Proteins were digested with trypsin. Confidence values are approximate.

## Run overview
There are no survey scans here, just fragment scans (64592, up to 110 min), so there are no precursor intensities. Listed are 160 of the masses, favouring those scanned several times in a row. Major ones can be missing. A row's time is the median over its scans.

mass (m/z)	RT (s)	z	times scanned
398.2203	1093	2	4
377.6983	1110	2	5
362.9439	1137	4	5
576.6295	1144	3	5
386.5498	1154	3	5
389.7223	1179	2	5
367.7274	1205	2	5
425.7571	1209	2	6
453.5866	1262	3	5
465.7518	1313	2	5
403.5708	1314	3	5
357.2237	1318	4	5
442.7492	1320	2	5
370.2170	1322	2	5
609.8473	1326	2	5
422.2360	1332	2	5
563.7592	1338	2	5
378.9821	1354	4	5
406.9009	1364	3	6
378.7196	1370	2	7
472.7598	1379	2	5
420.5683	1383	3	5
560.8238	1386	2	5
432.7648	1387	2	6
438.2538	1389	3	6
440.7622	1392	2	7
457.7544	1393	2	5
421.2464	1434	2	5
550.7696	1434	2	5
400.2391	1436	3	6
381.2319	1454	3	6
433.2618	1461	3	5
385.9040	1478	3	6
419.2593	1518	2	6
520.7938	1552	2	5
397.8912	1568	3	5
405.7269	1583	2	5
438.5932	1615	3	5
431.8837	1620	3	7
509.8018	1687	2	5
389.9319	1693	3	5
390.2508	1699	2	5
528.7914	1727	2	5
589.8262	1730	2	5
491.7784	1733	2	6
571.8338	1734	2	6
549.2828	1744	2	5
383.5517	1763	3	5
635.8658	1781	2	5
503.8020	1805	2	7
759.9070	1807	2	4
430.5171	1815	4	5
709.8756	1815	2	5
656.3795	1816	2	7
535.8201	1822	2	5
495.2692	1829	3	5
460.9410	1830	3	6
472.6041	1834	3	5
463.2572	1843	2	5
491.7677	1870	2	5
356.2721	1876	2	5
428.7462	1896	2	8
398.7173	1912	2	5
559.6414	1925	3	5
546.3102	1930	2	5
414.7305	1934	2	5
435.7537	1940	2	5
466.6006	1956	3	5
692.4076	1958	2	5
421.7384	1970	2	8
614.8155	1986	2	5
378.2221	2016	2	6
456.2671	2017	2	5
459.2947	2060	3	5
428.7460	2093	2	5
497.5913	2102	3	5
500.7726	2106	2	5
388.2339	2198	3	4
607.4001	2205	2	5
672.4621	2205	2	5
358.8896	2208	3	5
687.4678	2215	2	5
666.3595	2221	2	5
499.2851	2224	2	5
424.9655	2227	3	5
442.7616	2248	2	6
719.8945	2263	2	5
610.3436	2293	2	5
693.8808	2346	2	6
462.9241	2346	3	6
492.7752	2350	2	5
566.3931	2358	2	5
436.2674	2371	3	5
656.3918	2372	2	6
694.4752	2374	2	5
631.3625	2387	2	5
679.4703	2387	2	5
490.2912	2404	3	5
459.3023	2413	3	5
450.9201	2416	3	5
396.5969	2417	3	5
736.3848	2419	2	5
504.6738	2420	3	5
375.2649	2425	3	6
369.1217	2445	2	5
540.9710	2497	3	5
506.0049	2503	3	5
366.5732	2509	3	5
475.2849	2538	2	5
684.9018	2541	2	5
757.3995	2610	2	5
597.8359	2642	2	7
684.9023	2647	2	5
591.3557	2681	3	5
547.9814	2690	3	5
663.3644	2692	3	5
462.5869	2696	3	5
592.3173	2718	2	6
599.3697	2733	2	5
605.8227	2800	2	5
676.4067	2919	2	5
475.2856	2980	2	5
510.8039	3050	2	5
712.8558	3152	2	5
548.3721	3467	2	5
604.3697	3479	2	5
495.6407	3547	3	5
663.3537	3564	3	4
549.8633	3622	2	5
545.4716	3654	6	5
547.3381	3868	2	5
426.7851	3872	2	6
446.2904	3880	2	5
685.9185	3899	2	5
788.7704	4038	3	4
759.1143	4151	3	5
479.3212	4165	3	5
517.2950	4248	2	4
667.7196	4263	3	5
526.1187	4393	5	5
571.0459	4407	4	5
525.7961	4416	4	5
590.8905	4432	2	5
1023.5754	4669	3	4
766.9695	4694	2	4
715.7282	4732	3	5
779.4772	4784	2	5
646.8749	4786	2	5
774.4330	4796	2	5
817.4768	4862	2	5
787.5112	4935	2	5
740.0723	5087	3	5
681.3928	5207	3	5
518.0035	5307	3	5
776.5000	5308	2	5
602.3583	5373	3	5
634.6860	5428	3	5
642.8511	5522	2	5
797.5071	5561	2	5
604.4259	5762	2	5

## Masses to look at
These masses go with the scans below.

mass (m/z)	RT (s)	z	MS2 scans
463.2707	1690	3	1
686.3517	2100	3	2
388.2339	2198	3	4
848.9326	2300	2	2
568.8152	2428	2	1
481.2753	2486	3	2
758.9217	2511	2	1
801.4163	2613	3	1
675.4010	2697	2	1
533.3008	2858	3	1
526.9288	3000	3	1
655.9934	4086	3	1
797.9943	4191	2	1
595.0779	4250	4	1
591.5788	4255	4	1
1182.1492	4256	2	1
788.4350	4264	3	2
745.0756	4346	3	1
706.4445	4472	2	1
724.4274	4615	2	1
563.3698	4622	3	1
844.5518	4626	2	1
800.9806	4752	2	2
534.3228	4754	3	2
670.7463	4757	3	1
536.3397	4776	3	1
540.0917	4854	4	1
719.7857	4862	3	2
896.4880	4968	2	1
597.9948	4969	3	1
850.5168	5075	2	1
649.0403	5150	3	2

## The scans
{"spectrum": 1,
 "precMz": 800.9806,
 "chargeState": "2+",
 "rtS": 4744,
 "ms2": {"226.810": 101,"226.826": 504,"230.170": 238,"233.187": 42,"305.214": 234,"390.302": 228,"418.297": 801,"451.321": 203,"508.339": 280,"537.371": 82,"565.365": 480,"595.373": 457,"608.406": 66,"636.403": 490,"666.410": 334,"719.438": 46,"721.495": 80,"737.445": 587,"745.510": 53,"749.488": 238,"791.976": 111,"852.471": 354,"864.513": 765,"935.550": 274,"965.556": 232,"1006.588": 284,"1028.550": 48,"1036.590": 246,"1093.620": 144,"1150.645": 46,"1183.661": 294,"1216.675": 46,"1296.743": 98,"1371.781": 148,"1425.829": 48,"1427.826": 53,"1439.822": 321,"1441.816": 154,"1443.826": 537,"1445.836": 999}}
Putative peptide: [TMTpro]-LFALDAASGK[TMTpro] [99%]
Peaks accounted for:
- 305.21: whole tag
- 390.30: a1
- 418.30: b1
- 451.32: y1
- 508.34: y2
- 537.37: a2
- 565.37: b2
- 595.37: y3
- 608.41: a3
- 636.40: b3
- 666.41: y4
- 719.44: y5-H2O
- 721.50: a4
- 737.45: y5
- 749.49: b4
- 791.98: prec-H2O²⁺
- 852.47: y6
- 864.51: b5
- 935.55: b6
- 965.56: y7
- 1006.59: b7
- 1036.59: y8
- 1093.62: b8
- 1150.65: b9
- 1183.66: y9

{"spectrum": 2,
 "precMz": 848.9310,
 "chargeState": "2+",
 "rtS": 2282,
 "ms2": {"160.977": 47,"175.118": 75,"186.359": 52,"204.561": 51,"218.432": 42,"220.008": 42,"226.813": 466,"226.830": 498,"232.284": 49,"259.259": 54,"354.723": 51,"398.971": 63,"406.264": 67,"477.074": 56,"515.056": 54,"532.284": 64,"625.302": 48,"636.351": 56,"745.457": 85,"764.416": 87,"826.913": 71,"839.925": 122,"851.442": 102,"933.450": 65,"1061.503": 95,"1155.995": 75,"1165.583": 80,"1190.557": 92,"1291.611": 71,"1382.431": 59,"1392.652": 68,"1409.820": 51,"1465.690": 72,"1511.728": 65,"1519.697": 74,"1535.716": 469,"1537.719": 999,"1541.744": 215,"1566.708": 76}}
Putative peptide: [TMTpro]-TTEQSWQQQTR [99%]
Peaks accounted for:
- 175.12: y1
- 406.26: b1
- 532.28: y4
- 636.35: b3
- 764.42: b4
- 839.93: prec-H2O²⁺
- 851.44: b5
- 933.45: y7
- 1061.50: y8
- 1165.58: b7
- 1190.56: y9
- 1291.61: y10

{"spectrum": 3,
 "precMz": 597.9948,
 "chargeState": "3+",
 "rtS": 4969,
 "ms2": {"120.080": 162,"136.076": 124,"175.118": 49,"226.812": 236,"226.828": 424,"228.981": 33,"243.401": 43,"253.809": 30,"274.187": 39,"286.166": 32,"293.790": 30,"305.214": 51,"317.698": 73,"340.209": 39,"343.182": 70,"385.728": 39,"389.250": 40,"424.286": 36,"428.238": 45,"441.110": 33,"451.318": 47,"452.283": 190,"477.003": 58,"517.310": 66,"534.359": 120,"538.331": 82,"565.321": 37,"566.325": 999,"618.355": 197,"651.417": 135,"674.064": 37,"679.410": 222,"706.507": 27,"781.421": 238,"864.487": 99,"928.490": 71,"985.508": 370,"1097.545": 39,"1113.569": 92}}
Putative peptide: [TMTpro]-FNIQGFYTQTLR [99%]
Peaks accounted for:
- 120.08: immonium F
- 136.08: immonium Y
- 175.12: y1
- 305.21: whole tag
- 389.25: y3
- 424.29: a1
- 452.28: b1
- 517.31: y4
- 538.33: a2
- 566.33: b2
- 618.36: y5
- 651.42: a3
- 679.41: b3
- 781.42: y6
- 864.49: b5
- 928.49: y7
- 985.51: y8
- 1113.57: y9

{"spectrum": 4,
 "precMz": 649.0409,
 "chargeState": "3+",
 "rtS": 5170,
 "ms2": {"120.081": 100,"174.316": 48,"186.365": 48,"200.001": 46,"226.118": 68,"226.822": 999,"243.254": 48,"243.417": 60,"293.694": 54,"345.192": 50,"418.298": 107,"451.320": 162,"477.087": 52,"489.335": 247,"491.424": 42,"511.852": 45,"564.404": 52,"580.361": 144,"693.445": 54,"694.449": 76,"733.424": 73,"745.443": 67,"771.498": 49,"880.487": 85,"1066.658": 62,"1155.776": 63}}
Putative peptide: [TMTpro]-LAPM[Oxidation]FPQFLEK[TMTpro] [99%]
Peaks accounted for:
- 120.08: immonium F
- 418.30: b1
- 451.32: y1
- 489.34: b2
- 580.36: y2
- 693.45: y3
- 733.42: b4
- 880.49: b5

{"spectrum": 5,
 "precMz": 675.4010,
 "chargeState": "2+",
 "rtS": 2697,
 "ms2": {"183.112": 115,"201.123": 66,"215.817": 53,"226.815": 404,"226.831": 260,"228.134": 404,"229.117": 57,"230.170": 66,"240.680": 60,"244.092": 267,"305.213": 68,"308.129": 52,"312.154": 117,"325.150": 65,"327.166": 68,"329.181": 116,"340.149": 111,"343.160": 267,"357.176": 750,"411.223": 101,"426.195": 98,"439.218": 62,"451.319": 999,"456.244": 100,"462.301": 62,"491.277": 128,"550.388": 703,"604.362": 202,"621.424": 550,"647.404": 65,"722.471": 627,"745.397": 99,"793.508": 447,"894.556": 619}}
Putative peptide: INEVTATAVK[TMTpro] [99%]
Peaks accounted for:
- 183.11: int VT-H2O
- 201.12: int VT
- 228.13: b2
- 229.12: int EV
- 244.09: int NE
- 305.21: whole tag
- 325.15: int NEV-H2O
- 329.18: a3
- 340.15: b3-NH3
- 343.16: int NEV
- 357.18: b3
- 439.22: b4-NH3
- 451.32: y1
- 456.24: b4
- 550.39: y2
- 621.42: y3
- 722.47: y4
- 793.51: y5
- 894.56: y6

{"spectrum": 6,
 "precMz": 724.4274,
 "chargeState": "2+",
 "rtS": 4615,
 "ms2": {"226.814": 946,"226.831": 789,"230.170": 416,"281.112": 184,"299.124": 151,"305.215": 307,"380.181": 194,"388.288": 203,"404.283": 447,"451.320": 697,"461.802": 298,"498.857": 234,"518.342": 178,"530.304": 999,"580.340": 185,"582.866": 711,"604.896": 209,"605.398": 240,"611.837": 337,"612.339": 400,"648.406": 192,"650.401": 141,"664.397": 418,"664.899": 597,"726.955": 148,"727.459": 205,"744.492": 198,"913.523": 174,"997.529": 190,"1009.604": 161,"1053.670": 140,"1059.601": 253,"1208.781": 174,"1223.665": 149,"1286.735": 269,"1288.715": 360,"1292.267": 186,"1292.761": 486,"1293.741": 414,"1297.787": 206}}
Putative peptide: [TMTpro]-VMLSFDK[TMTpro] [40%]
Peaks accounted for:
- 305.22: whole tag
- 404.28: b1
- 451.32: y1
- 648.41: b3
- 913.52: y5
- 997.53: b6

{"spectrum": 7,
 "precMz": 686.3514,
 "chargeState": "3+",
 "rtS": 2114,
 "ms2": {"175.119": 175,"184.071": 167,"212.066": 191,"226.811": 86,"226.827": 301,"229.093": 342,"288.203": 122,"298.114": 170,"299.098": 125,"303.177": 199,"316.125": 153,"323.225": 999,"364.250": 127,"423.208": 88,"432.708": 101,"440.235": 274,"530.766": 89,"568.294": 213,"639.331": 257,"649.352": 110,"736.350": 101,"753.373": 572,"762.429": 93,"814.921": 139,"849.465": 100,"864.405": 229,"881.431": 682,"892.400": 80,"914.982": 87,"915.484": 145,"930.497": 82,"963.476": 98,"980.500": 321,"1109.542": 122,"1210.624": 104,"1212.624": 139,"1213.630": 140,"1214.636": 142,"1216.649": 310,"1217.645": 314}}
Putative peptide: [TMTpro]-NNSLSQEVQNAQHQR [99%]
Peaks accounted for:
- 175.12: y1
- 303.18: y2
- 423.21: y3-NH3
- 432.71: y7-NH3²⁺
- 440.24: y3
- 568.29: y4
- 639.33: y5
- 736.35: y6-NH3
- 753.37: y6
- 864.41: y7-NH3
- 881.43: y7
- 930.50: b6-H2O
- 963.48: y8-NH3
- 980.50: y8
- 1109.54: y9

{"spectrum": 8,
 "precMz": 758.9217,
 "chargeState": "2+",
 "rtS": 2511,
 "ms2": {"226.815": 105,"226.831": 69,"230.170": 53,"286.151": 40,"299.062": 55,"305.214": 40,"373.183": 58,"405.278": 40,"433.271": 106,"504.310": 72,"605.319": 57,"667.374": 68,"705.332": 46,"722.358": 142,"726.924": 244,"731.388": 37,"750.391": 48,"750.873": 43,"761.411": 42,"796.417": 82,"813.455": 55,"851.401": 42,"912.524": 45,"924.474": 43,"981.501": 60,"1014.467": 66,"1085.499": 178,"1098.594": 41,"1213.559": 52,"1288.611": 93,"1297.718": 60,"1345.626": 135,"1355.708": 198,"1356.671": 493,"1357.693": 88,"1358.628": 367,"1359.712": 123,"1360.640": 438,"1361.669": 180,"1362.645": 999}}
Putative peptide: [TMTpro]-NGEVGVVSPAQR [90%]
Peaks accounted for:
- 286.15: y2-NH3
- 305.21: whole tag
- 605.32: b3
- 761.41: b5
- 813.46: y8
- 912.52: y9
- 1098.59: y11
Probable second peptide in the scan: [TMTpro]-QAYEQGFSQR (2+, m/z 759.39): b2 504.31, b3 667.37, y6 722.36, b4 796.42, y7 851.40, b5 924.47, b6 981.50, y8 1014.47, y9 1085.50

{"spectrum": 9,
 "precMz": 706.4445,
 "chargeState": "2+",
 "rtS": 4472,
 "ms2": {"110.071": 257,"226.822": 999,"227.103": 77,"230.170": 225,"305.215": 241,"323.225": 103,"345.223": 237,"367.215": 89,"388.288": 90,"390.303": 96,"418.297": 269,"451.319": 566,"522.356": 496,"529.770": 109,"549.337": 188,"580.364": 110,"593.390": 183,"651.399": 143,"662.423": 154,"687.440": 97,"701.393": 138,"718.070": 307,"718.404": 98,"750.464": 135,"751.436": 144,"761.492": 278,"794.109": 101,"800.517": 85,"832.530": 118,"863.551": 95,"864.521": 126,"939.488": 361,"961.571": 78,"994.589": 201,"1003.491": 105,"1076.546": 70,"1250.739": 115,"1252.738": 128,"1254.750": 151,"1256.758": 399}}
Putative peptide: [TMTpro]-IMVLAEK[TMTpro] [45%]; else [TMTpro]-IMLVAEK[TMTpro] [30%]
Fragments explained for the leading candidate:
- 305.22: whole tag
- 390.30: a1
- 418.30: b1
- 451.32: y1
- 549.34: b2
- 580.36: y2
- 651.40: y3
- 761.49: b4
- 832.53: b5
- 863.55: y5
- 961.57: b6
- 994.59: y6

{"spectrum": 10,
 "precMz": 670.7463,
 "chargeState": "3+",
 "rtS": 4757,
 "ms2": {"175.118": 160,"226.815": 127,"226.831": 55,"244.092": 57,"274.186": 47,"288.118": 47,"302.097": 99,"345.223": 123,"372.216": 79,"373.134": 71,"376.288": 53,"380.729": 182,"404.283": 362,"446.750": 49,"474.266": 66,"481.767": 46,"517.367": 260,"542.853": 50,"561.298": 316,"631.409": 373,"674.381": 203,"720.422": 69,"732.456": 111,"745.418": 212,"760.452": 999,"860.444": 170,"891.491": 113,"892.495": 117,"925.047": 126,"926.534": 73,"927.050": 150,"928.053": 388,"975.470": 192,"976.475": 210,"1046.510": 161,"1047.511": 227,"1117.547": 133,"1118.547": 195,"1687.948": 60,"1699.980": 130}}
Putative peptide: [TMTpro]-LFK[TMTpro]SPEEIAVLR [90%]
Peaks accounted for:
- 175.12: y1
- 542.85: b4²⁺
- 720.42: b7²⁺
- 926.53: y8
Probable second peptide in the scan: [TMTpro]-VLNEMAADDALSEAVR (3+, m/z 670.02): y2 274.19, y3 345.22, y4 474.27, b2 517.37, y5 561.30, b3 631.41, y6 674.38, y7 745.42, b4 760.45, y8 860.44, b5 891.49, y9 975.47, y10 1046.51, y11 1117.55

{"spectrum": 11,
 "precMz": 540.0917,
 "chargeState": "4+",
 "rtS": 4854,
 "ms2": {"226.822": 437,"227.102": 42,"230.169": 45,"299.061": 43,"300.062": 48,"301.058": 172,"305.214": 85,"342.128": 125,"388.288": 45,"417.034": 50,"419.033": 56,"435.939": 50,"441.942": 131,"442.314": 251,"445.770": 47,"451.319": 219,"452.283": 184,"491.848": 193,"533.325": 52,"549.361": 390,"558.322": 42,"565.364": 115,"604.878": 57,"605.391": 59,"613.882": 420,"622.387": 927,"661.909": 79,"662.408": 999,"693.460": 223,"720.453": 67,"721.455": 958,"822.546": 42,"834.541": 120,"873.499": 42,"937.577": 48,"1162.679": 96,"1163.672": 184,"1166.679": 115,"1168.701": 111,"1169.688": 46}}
Putative peptide: [TMTpro]-FLGVLPEDVK[TMTpro]K[TMTpro] [99%]
Peaks accounted for:
- 227.10: int PE
- 305.21: whole tag
- 342.13: int PED
- 441.94: y6³⁺
- 442.31: y2²⁺
- 451.32: y1
- 452.28: b1
- 491.85: y3²⁺
- 549.36: y4²⁺
- 565.36: b2
- 604.88: y5-H2O²⁺
- 613.88: y5²⁺
- 622.39: b3
- 662.41: y6²⁺
- 693.46: a4
- 721.46: b4
- 834.54: b5
- 873.50: int PEDVK[TMTpro]

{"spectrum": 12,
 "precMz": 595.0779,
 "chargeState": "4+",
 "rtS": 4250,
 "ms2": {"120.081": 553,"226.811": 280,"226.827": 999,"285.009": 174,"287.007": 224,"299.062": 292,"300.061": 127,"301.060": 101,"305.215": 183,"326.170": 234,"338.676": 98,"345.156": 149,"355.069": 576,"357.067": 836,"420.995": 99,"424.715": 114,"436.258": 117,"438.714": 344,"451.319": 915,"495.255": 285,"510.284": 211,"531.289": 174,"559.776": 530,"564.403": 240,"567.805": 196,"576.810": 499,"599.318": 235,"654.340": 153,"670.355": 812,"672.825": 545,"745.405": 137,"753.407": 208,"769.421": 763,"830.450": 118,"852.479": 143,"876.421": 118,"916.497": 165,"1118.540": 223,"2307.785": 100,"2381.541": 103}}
Putative peptide: [TMTpro]-SHM[Oxidation]AELEPEVLEQIK[TMTpro] [99%]
Peaks accounted for:
- 305.22: whole tag
- 326.17: int PEV
- 338.68: b3²⁺
- 438.71: b5²⁺
- 451.32: y1
- 495.26: b6²⁺
- 559.78: b7²⁺
- 564.40: y2
- 672.83: b9²⁺
- 876.42: b5
- 1118.54: b7

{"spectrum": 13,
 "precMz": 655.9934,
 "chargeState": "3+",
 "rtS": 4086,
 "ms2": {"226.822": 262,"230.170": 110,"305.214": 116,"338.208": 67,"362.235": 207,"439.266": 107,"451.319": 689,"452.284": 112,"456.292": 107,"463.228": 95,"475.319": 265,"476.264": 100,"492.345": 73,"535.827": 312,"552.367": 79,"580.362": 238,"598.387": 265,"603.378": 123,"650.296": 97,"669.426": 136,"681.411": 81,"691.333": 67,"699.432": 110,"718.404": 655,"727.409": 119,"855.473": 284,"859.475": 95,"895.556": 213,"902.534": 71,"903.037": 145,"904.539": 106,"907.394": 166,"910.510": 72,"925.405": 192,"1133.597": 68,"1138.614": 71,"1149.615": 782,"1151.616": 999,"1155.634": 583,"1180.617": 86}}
Putative peptide: [TMTpro]-DDDSTSWGEAFK[TMTpro] [99%]
Peaks accounted for:
- 305.21: whole tag
- 451.32: y1
- 598.39: y2
- 650.30: b3
- 669.43: y3
- 907.39: b6-H2O
- 925.41: b6
Probable second peptide in the scan: [TMTpro]-FFQQPALR (2+, m/z 655.88): y4 456.29, b3 727.41, b4 855.47, y7 859.48

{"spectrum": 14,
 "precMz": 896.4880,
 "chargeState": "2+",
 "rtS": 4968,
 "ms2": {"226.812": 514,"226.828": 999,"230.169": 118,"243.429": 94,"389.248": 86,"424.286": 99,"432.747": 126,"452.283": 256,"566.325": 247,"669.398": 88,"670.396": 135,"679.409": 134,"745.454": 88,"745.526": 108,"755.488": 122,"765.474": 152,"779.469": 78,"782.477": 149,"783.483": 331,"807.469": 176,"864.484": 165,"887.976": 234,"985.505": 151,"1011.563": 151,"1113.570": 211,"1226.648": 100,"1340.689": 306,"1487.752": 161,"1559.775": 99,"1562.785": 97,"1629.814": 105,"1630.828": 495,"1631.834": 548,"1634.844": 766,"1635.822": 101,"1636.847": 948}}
The same neutral mass as scan 3, at another charge and at about the same time. Shared peaks include that scan's b1, b2, b3, b5, y3, y8 and y9.
Putative peptide: [TMTpro]-FNIQGFYTQTLR [99%]
Peaks accounted for:
- 389.25: y3
- 424.29: a1
- 452.28: b1
- 566.33: b2
- 679.41: b3
- 779.47: a4
- 807.47: b4
- 864.48: b5
- 887.98: prec-NH3²⁺
- 985.51: y8
- 1011.56: b6
- 1113.57: y9
- 1226.65: y10
- 1340.69: y11
- 1487.75: b10-NH3

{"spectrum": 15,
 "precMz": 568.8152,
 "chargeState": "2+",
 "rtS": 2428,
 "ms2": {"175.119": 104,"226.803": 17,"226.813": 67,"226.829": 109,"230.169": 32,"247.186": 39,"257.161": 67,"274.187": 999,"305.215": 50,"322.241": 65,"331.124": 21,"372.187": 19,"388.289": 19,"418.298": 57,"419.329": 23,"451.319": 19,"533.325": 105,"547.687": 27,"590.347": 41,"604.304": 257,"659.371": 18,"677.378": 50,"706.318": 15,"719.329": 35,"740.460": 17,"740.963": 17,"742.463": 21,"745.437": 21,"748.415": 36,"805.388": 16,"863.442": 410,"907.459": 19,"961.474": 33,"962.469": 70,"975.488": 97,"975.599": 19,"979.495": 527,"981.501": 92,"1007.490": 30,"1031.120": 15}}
Putative peptide: [TMTpro]-LDGSADVR [99%]
Peaks accounted for:
- 175.12: y1
- 257.16: y2-NH3
- 274.19: y2
- 305.22: whole tag
- 331.12: int DGSA
- 372.19: y3-NH3
- 418.30: b1
- 533.33: b2
- 590.35: b3
- 604.30: y6
- 659.37: b4-H2O
- 677.38: b4
- 719.33: y7
- 748.42: b5
- 863.44: b6

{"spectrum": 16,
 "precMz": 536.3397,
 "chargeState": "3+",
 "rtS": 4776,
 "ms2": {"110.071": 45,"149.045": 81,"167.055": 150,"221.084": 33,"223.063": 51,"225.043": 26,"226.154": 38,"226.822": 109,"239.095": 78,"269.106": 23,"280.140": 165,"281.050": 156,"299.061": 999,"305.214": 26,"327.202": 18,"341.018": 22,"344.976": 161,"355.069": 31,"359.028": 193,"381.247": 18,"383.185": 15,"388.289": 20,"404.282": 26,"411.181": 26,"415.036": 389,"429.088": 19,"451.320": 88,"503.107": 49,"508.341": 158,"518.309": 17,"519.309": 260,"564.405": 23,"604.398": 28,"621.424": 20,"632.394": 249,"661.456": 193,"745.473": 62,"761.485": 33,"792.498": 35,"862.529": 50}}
Putative peptide: [TMTpro]-VDIITGT[Dehydrated]LGK[TMTpro] [75%]; else [TMTpro]-VDIIT[Dehydrated]GTLGK[TMTpro] [15%]
Fragments explained for the leading candidate:
- 305.21: whole tag
- 381.25: y5²⁺
- 404.28: b1
- 451.32: y1
- 508.34: y2
- 519.31: b2
- 604.40: a3
- 621.42: y3
- 632.39: b3
- 745.47: b4
- 761.49: y5
- 862.53: y6

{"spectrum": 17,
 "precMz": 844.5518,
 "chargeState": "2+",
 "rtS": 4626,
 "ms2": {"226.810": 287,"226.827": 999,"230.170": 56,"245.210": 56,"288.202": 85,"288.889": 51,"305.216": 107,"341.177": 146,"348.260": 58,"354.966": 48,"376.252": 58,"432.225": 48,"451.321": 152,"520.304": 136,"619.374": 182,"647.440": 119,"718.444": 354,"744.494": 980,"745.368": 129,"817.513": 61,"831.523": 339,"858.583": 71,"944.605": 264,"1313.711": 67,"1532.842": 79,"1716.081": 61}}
Putative peptide: [TMTpro]-SQVVLLPPVK[TMTpro] [99%]
Peaks accounted for:
- 305.22: whole tag
- 451.32: y1
- 520.30: b2
- 619.37: b3
- 647.44: y3
- 718.44: b4
- 744.49: y4
- 831.52: b5
- 944.61: b6

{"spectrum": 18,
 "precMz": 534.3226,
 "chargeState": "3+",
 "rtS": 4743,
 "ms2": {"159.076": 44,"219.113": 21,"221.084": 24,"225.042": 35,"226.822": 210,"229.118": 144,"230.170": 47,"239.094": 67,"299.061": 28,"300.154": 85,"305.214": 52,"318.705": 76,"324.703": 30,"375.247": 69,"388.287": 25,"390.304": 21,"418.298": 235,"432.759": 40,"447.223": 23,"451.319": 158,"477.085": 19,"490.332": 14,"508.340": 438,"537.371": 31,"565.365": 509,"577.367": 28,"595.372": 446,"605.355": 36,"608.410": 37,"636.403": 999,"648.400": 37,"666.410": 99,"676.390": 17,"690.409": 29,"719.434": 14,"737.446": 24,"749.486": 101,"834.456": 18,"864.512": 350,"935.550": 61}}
The same neutral mass as scan 1, at another charge and at about the same time. Shared peaks include scan 1's b4, b5, b6, y1, y2, y3, y4 and y5.
Putative peptide: [TMTpro]-LFALDAASGK[TMTpro] [99%]
Peaks accounted for:
- 159.08: int AS
- 219.11: int FA
- 229.12: int LD
- 300.15: int ALD
- 305.21: whole tag
- 324.70: y4-H2O²⁺
- 390.30: a1
- 418.30: b1
- 447.22: int FALD
- 451.32: y1
- 490.33: y2-H2O
- 508.34: y2
- 537.37: a2
- 565.37: b2
- 577.37: y3-H2O
- 595.37: y3
- 608.41: a3
- 636.40: b3
- 648.40: y4-H2O
- 666.41: y4
- 719.43: y5-H2O
- 737.45: y5
- 749.49: b4
- 834.46: y6-H2O
- 864.51: b5
- 935.55: b6

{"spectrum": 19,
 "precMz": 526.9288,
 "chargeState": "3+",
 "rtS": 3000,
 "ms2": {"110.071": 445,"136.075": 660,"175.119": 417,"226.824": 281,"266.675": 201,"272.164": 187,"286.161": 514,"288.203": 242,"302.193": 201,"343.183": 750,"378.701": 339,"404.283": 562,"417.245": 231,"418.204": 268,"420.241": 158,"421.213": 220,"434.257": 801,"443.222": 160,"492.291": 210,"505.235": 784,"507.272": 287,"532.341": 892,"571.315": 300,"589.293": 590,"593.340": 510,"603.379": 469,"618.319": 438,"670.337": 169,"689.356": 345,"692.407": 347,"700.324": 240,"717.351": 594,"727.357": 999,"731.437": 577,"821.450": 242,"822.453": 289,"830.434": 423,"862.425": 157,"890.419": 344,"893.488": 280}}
Putative peptide: [TMTpro]-DSYGYALSGGER [99%]
Peaks accounted for:
- 136.08: immonium Y
- 175.12: y1
- 418.20: y4
- 420.24: b1
- 505.24: y5
- 507.27: b2
- 618.32: y6
- 670.34: b3
- 689.36: y7
- 727.36: b4
- 862.43: a5
- 890.42: b5
Probable second peptide in the scan: [TMTpro]-EHNAEVTGFIR (3+, m/z 526.28): y2 288.20, y4 492.29, b2 571.32, y5 593.34, y6 692.41, y7 821.45

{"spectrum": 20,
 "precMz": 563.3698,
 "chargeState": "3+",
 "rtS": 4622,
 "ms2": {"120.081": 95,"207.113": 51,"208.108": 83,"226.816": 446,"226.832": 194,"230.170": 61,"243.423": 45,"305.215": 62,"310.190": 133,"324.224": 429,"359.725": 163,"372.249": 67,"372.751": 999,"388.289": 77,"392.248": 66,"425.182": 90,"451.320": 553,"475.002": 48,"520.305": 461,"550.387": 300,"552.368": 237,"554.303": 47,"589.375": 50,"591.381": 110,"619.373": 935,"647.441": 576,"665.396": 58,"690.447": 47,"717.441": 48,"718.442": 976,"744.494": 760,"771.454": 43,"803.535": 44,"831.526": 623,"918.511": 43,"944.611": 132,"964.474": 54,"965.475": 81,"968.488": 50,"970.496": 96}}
Same neutral mass as scan 17, in a different charge state and at about the same time. The peaks in common include that scan's b2, b3, b4, b5, b6, y1, y3 and y4.
Putative peptide: [TMTpro]-SQVVLLPPVK[TMTpro] [99%]
Peaks accounted for:
- 305.22: whole tag
- 324.22: y3²⁺
- 372.75: y4²⁺
- 392.25: b1
- 451.32: y1
- 520.31: b2
- 550.39: y2
- 591.38: a3
- 619.37: b3
- 647.44: y3
- 690.45: a4
- 718.44: b4
- 744.49: y4
- 803.54: a5
- 831.53: b5
- 944.61: b6

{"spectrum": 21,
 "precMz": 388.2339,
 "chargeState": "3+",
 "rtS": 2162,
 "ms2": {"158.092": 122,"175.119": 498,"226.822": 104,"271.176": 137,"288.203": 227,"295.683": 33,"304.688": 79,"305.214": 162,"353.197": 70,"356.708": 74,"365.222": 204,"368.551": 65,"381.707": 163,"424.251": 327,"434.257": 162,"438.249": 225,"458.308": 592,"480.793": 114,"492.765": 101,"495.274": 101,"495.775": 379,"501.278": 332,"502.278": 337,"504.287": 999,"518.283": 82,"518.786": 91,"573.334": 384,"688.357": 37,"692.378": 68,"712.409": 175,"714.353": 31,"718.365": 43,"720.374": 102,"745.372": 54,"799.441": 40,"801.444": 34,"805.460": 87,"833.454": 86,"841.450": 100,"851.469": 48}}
Putative peptide: [TMTpro]-ERDGILR [95%]
Peaks accounted for:
- 158.09: y1-NH3
- 175.12: y1
- 271.18: y2-NH3
- 288.20: y2
- 295.68: b2²⁺
- 305.21: whole tag
- 353.20: b3²⁺
- 356.71: y6-NH3²⁺
- 365.22: y6²⁺
- 381.71: b4²⁺
- 434.26: b1
- 438.25: b5²⁺
- 458.31: y4
- 573.33: y5
- 688.36: b3-NH3
- 712.41: y6-NH3
- 745.37: b4-NH3

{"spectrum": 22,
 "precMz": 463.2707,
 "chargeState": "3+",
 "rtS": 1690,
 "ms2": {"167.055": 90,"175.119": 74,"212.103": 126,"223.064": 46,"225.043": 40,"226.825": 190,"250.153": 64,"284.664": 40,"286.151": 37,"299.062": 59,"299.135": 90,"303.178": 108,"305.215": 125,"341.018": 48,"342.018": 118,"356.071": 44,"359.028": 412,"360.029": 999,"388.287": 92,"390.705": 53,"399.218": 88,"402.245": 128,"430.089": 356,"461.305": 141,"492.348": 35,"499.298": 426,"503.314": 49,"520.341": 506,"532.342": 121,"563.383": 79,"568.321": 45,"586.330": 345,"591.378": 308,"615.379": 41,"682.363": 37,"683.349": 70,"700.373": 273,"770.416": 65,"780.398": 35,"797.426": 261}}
Putative peptide: SK[TMTpro]APNSPVAGR [99%]
Peaks accounted for:
- 175.12: y1
- 212.10: int PN
- 250.15: y5²⁺
- 284.66: y6-H2O²⁺
- 286.15: y3-NH3
- 299.14: int PNS
- 303.18: y3
- 305.22: whole tag
- 390.71: y8-NH3²⁺
- 399.22: y8²⁺
- 402.25: y4
- 492.35: a2
- 499.30: y5
- 503.31: b2-NH3
- 520.34: b2
- 563.38: a3
- 568.32: y6-H2O
- 586.33: y6
- 591.38: b3
- 682.36: y7-H2O
- 683.35: y7-NH3
- 700.37: y7
- 780.40: y8-NH3
- 797.43: y8

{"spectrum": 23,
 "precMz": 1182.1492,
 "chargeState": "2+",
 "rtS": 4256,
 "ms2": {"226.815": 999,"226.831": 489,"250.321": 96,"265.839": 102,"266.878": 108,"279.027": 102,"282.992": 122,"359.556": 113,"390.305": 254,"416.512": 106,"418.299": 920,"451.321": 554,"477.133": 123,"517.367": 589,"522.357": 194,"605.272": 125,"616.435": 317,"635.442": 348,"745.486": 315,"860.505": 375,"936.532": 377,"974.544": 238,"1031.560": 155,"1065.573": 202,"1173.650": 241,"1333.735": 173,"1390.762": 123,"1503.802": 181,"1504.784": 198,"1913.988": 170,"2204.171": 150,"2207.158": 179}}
Putative peptide: [TMTpro]-IVVEDNGPGIEGEDLAK[TMTpro] [99%]
Peaks accounted for:
- 390.31: a1
- 418.30: b1
- 451.32: y1
- 517.37: b2
- 522.36: y2
- 616.44: b3
- 635.44: y3
- 860.51: b5
- 936.53: y6
- 974.54: b6
- 1031.56: b7
- 1065.57: y7
- 1503.80: y12

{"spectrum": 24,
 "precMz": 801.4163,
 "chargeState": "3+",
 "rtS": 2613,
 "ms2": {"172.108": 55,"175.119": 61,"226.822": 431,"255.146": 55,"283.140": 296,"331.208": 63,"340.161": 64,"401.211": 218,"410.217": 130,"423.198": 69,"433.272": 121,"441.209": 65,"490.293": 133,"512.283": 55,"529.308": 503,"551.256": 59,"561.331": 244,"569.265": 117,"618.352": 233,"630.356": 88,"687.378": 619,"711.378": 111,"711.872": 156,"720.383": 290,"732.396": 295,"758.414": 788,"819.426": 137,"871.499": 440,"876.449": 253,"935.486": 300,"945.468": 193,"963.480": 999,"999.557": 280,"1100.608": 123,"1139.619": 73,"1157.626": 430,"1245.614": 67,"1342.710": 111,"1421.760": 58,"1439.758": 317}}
Putative peptide: [TMTpro]-GAGAGNSGSPGQGTQLAGTPTGVR [99%]
Peaks accounted for:
- 175.12: y1
- 283.14: int PGQ
- 331.21: y3
- 340.16: int PGQG
- 433.27: b2
- 441.21: int PGQGT
- 490.29: b3
- 512.28: y5-NH3
- 529.31: y5
- 561.33: b4
- 569.27: int PGQGTQ
- 618.35: b5
- 630.36: y6
- 687.38: y7
- 711.38: y15-H2O²⁺
- 711.87: y15-NH3²⁺
- 720.38: y15²⁺
- 732.40: b6
- 758.41: y8
- 819.43: b7
- 871.50: y9
- 876.45: b8
- 935.49: a9
- 945.47: b9-H2O
- 963.48: b9
- 999.56: y10
- 1100.61: y11
- 1139.62: y12-H2O
- 1157.63: y12
- 1245.61: b12
- 1342.71: y14
- 1421.76: y15-H2O
- 1439.76: y15

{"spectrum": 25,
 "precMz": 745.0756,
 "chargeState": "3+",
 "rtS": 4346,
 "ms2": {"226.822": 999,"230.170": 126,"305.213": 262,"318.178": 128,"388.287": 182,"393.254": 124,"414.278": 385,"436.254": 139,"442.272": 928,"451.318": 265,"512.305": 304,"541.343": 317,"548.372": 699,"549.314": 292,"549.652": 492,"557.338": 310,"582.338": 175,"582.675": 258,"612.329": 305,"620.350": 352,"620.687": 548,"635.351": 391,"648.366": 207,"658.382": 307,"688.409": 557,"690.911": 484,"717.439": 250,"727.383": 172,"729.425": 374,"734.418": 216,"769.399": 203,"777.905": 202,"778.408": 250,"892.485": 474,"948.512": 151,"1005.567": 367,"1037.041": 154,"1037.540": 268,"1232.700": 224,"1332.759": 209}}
Putative peptide: [TMTpro]-YRLPMGSNVMTMPK[TMTpro] [90%]
Peaks accounted for:
- 305.21: whole tag
- 451.32: y1
- 548.37: y2
- 612.33: b8²⁺
- 727.38: b10²⁺
- 769.40: b11-NH3²⁺
- 777.91: b11²⁺
- 778.41: b11²⁺ 13C
Probable second peptide in the scan: [TMTpro]-MAQVVDK[TMTpro]HQVNILYTAPTAIR (4+, m/z 744.93): y5 557.34, b3 635.35, y7 729.43, b4 734.42, y8 892.49, b6 948.51, y9 1005.57, y11 1232.70

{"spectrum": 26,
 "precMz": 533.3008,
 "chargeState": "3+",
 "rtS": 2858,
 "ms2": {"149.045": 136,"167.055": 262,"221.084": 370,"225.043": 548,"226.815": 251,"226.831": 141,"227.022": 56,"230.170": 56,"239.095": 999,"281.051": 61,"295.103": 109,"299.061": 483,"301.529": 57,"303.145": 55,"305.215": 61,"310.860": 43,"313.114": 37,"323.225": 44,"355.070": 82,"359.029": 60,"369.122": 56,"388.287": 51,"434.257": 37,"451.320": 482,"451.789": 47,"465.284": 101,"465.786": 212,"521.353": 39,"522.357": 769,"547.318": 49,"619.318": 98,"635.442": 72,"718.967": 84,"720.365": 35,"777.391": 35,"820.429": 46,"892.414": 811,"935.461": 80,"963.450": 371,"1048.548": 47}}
Putative peptide: YRLGETGDAIAK[TMTpro] [99%]
Peaks accounted for:
- 303.15: b2-NH3
- 305.22: whole tag
- 451.32: y1
- 522.36: y2
- 619.32: b5
- 635.44: y3
- 720.37: b6
- 777.39: b7
- 892.41: b8
- 935.46: a9
- 963.45: b9

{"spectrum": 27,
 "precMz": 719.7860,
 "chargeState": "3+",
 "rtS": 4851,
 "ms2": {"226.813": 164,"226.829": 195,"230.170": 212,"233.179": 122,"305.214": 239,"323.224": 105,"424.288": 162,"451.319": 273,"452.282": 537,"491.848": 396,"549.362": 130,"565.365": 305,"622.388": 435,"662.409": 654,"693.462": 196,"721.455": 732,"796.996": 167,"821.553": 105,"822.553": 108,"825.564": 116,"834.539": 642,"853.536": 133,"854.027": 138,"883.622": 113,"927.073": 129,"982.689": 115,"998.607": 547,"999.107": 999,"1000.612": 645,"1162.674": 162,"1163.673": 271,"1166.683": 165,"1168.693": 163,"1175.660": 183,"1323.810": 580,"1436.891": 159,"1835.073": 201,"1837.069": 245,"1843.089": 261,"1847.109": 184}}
The same neutral mass as scan 11, in a different charge state and at about the same time. The peaks in common include that scan's b2, b3, b4, b5, y1, y3²⁺, y4²⁺ and y6²⁺.
Putative peptide: [TMTpro]-FLGVLPEDVK[TMTpro]K[TMTpro] [99%]
Peaks accounted for:
- 305.21: whole tag
- 424.29: a1
- 451.32: y1
- 452.28: b1
- 491.85: y3²⁺
- 549.36: y4²⁺
- 565.37: b2
- 622.39: b3
- 662.41: y6²⁺
- 693.46: a4
- 721.46: b4
- 797.00: y9²⁺
- 834.54: b5
- 853.54: y10²⁺
- 854.03: b10²⁺
- 883.62: y2
- 982.69: y3
- 1175.66: b8
- 1323.81: y6
- 1436.89: y7

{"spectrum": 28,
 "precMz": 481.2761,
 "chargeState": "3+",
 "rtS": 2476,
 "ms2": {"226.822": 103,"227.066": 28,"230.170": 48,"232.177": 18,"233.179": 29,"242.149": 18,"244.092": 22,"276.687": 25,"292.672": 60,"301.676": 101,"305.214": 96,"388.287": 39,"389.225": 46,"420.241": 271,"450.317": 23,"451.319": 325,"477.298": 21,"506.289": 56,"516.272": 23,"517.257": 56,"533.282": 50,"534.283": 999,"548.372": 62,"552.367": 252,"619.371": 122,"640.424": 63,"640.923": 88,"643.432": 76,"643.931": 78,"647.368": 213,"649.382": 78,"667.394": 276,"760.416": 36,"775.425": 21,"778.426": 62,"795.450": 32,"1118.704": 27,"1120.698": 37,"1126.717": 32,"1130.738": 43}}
Putative peptide: [TMTpro]-N[Deamidated]NLQDTK[TMTpro] [98%]
Peaks accounted for:
- 242.15: int LQ
- 244.09: int QD
- 276.69: y2²⁺
- 305.21: whole tag
- 389.23: y4-H2O²⁺
- 420.24: b1
- 451.32: y1
- 506.29: a2
- 516.27: b2-H2O
- 517.26: b2-NH3
- 534.28: b2
- 552.37: y2
- 619.37: a3
- 647.37: b3
- 649.38: y3-H2O
- 667.39: y3
- 775.43: b4
- 778.43: y4-NH3
- 795.45: y4

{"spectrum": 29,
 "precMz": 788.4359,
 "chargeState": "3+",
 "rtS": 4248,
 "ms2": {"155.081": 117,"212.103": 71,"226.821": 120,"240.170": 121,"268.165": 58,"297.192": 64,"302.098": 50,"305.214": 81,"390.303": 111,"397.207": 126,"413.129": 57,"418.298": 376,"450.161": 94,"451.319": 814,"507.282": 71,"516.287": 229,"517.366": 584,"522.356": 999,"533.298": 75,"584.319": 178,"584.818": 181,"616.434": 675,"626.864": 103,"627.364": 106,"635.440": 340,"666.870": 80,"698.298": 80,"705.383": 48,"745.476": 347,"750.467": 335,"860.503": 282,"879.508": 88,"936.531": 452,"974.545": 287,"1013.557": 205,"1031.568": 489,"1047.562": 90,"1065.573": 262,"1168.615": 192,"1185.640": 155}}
Same neutral mass as scan 23, in a different charge state and at about the same time. The peaks in common include that scan's b5, b6, b7, y1, y2, y3, y6 and y7.
Putative peptide: [TMTpro]-IVVEDNGPGIEGEDLAK[TMTpro] [99%]
Peaks accounted for:
- 155.08: int GP
- 212.10: int GPG
- 268.17: int PGI
- 302.10: int GED
- 305.21: whole tag
- 390.30: a1
- 397.21: int PGIE
- 418.30: b1
- 451.32: y1
- 517.37: b2
- 522.36: y2
- 616.43: b3
- 635.44: y3
- 666.87: y10²⁺
- 745.48: b4
- 750.47: y4
- 860.50: b5
- 879.51: y5
- 936.53: y6
- 974.55: b6
- 1013.56: b7-H2O
- 1031.57: b7
- 1047.56: y7-H2O
- 1065.57: y7
- 1168.62: b9-NH3
- 1185.64: b9

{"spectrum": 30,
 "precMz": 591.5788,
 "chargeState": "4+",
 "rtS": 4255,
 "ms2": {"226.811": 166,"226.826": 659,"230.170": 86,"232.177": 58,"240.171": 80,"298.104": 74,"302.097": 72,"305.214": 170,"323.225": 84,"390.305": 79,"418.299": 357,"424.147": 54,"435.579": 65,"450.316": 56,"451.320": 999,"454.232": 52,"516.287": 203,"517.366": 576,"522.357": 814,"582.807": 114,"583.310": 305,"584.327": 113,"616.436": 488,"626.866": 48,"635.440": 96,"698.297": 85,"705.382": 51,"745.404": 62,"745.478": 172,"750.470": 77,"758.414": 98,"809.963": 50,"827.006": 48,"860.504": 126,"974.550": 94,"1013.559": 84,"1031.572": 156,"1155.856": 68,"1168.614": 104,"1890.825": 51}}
The same neutral mass as scan 29, at another charge and at about the same time. Recurring here: that scan's b4, b5, b6, b7, y1, y2, y3 and y4.
Putative peptide: [TMTpro]-IVVEDNGPGIEGEDLAK[TMTpro] [99%]
Peaks accounted for:
- 302.10: int GED
- 305.21: whole tag
- 390.31: a1
- 418.30: b1
- 451.32: y1
- 454.23: int PGIEG
- 517.37: b2
- 522.36: y2
- 616.44: b3
- 635.44: y3
- 745.48: b4
- 750.47: y4
- 860.50: b5
- 974.55: b6
- 1013.56: b7-H2O
- 1031.57: b7
- 1168.61: b9-NH3

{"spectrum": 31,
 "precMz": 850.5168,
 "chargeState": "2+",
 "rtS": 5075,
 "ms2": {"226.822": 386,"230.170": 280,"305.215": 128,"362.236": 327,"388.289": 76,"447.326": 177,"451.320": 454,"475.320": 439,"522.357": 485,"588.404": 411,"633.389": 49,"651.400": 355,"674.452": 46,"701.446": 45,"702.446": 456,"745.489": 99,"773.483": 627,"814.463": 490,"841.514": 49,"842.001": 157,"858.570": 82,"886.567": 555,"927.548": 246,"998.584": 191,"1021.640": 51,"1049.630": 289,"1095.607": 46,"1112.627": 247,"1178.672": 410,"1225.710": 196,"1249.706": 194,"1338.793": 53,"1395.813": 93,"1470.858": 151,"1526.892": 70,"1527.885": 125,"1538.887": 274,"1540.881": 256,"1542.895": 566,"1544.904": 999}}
Putative peptide: [TMTpro]-GILNALYEAK[TMTpro] [99%]
Peaks accounted for:
- 305.22: whole tag
- 362.24: b1
- 447.33: a2
- 451.32: y1
- 475.32: b2
- 522.36: y2
- 588.40: b3
- 633.39: y3-H2O
- 651.40: y3
- 674.45: a4
- 702.45: b4
- 745.49: a5
- 773.48: b5
- 814.46: y4
- 841.51: prec-H2O²⁺
- 842.00: prec-NH3²⁺
- 858.57: a6
- 886.57: b6
- 927.55: y5
- 998.58: y6
- 1021.64: a7
- 1049.63: b7
- 1095.61: y7-NH3
- 1112.63: y7
- 1178.67: b8
- 1225.71: y8
- 1249.71: b9
- 1338.79: y9

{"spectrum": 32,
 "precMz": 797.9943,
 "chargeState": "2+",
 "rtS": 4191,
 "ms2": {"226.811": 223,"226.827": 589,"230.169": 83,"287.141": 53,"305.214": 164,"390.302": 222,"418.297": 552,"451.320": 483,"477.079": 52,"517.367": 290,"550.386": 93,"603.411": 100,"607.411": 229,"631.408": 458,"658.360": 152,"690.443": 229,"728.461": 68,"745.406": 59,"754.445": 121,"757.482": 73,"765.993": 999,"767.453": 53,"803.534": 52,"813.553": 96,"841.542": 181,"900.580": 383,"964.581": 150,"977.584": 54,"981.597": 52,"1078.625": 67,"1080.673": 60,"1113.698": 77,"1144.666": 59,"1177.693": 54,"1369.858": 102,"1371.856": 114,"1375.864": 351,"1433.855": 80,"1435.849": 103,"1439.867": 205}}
Putative peptide: [TMTpro]-IVNPIM[Oxidation]GVK[TMTpro] [99%]
Peaks accounted for:
- 305.21: whole tag
- 390.30: a1
- 418.30: b1
- 451.32: y1
- 517.37: b2
- 550.39: y2
- 603.41: a3
- 607.41: y3
- 631.41: b3
- 690.44: y4-CH4SO
- 728.46: b4
- 754.45: y4
- 765.99: prec-CH4SO²⁺
- 803.53: y5-CH4SO
- 813.55: a5
- 841.54: b5
- 900.58: y6-CH4SO
- 964.58: y6
- 1078.63: y7
- 1080.67: b8-CH4SO
- 1113.70: y8-CH4SO
- 1144.67: b8
- 1177.69: y8

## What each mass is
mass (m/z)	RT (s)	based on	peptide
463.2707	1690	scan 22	SK[TMTpro]APNSPVAGR
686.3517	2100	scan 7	[TMTpro]-NNSLSQEVQNAQHQR
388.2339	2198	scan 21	[TMTpro]-ERDGILR
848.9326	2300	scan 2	[TMTpro]-TTEQSWQQQTR
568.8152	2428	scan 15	[TMTpro]-LDGSADVR
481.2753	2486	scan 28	[TMTpro]-N[Deamidated]NLQDTK[TMTpro]
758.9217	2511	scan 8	[TMTpro]-NGEVGVVSPAQR
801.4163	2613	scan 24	[TMTpro]-GAGAGNSGSPGQGTQLAGTPTGVR
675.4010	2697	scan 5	INEVTATAVK[TMTpro]
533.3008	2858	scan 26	YRLGETGDAIAK[TMTpro]
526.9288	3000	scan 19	[TMTpro]-DSYGYALSGGER
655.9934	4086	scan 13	[TMTpro]-DDDSTSWGEAFK[TMTpro]
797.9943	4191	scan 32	[TMTpro]-IVNPIM[Oxidation]GVK[TMTpro]
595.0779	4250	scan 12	[TMTpro]-SHM[Oxidation]AELEPEVLEQIK[TMTpro]
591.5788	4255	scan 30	[TMTpro]-IVVEDNGPGIEGEDLAK[TMTpro]
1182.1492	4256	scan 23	[TMTpro]-IVVEDNGPGIEGEDLAK[TMTpro]
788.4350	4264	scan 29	[TMTpro]-IVVEDNGPGIEGEDLAK[TMTpro]
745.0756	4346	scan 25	[TMTpro]-YRLPMGSNVMTMPK[TMTpro]
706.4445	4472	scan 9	[TMTpro]-IMVLAEK[TMTpro] (only a guess)
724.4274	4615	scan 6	[TMTpro]-VMLSFDK[TMTpro] (only a guess)
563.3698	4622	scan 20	[TMTpro]-SQVVLLPPVK[TMTpro]
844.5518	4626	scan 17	[TMTpro]-SQVVLLPPVK[TMTpro]
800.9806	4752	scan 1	[TMTpro]-LFALDAASGK[TMTpro]
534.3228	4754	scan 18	[TMTpro]-LFALDAASGK[TMTpro]
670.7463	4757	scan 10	[TMTpro]-LFK[TMTpro]SPEEIAVLR
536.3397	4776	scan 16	[TMTpro]-VDIITGT[Dehydrated]LGK[TMTpro] (site uncertain)
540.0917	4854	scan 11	[TMTpro]-FLGVLPEDVK[TMTpro]K[TMTpro]
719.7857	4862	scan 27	[TMTpro]-FLGVLPEDVK[TMTpro]K[TMTpro]
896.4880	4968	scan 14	[TMTpro]-FNIQGFYTQTLR
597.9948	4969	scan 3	[TMTpro]-FNIQGFYTQTLR
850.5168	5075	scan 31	[TMTpro]-GILNALYEAK[TMTpro]
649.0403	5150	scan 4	[TMTpro]-LAPM[Oxidation]FPQFLEK[TMTpro]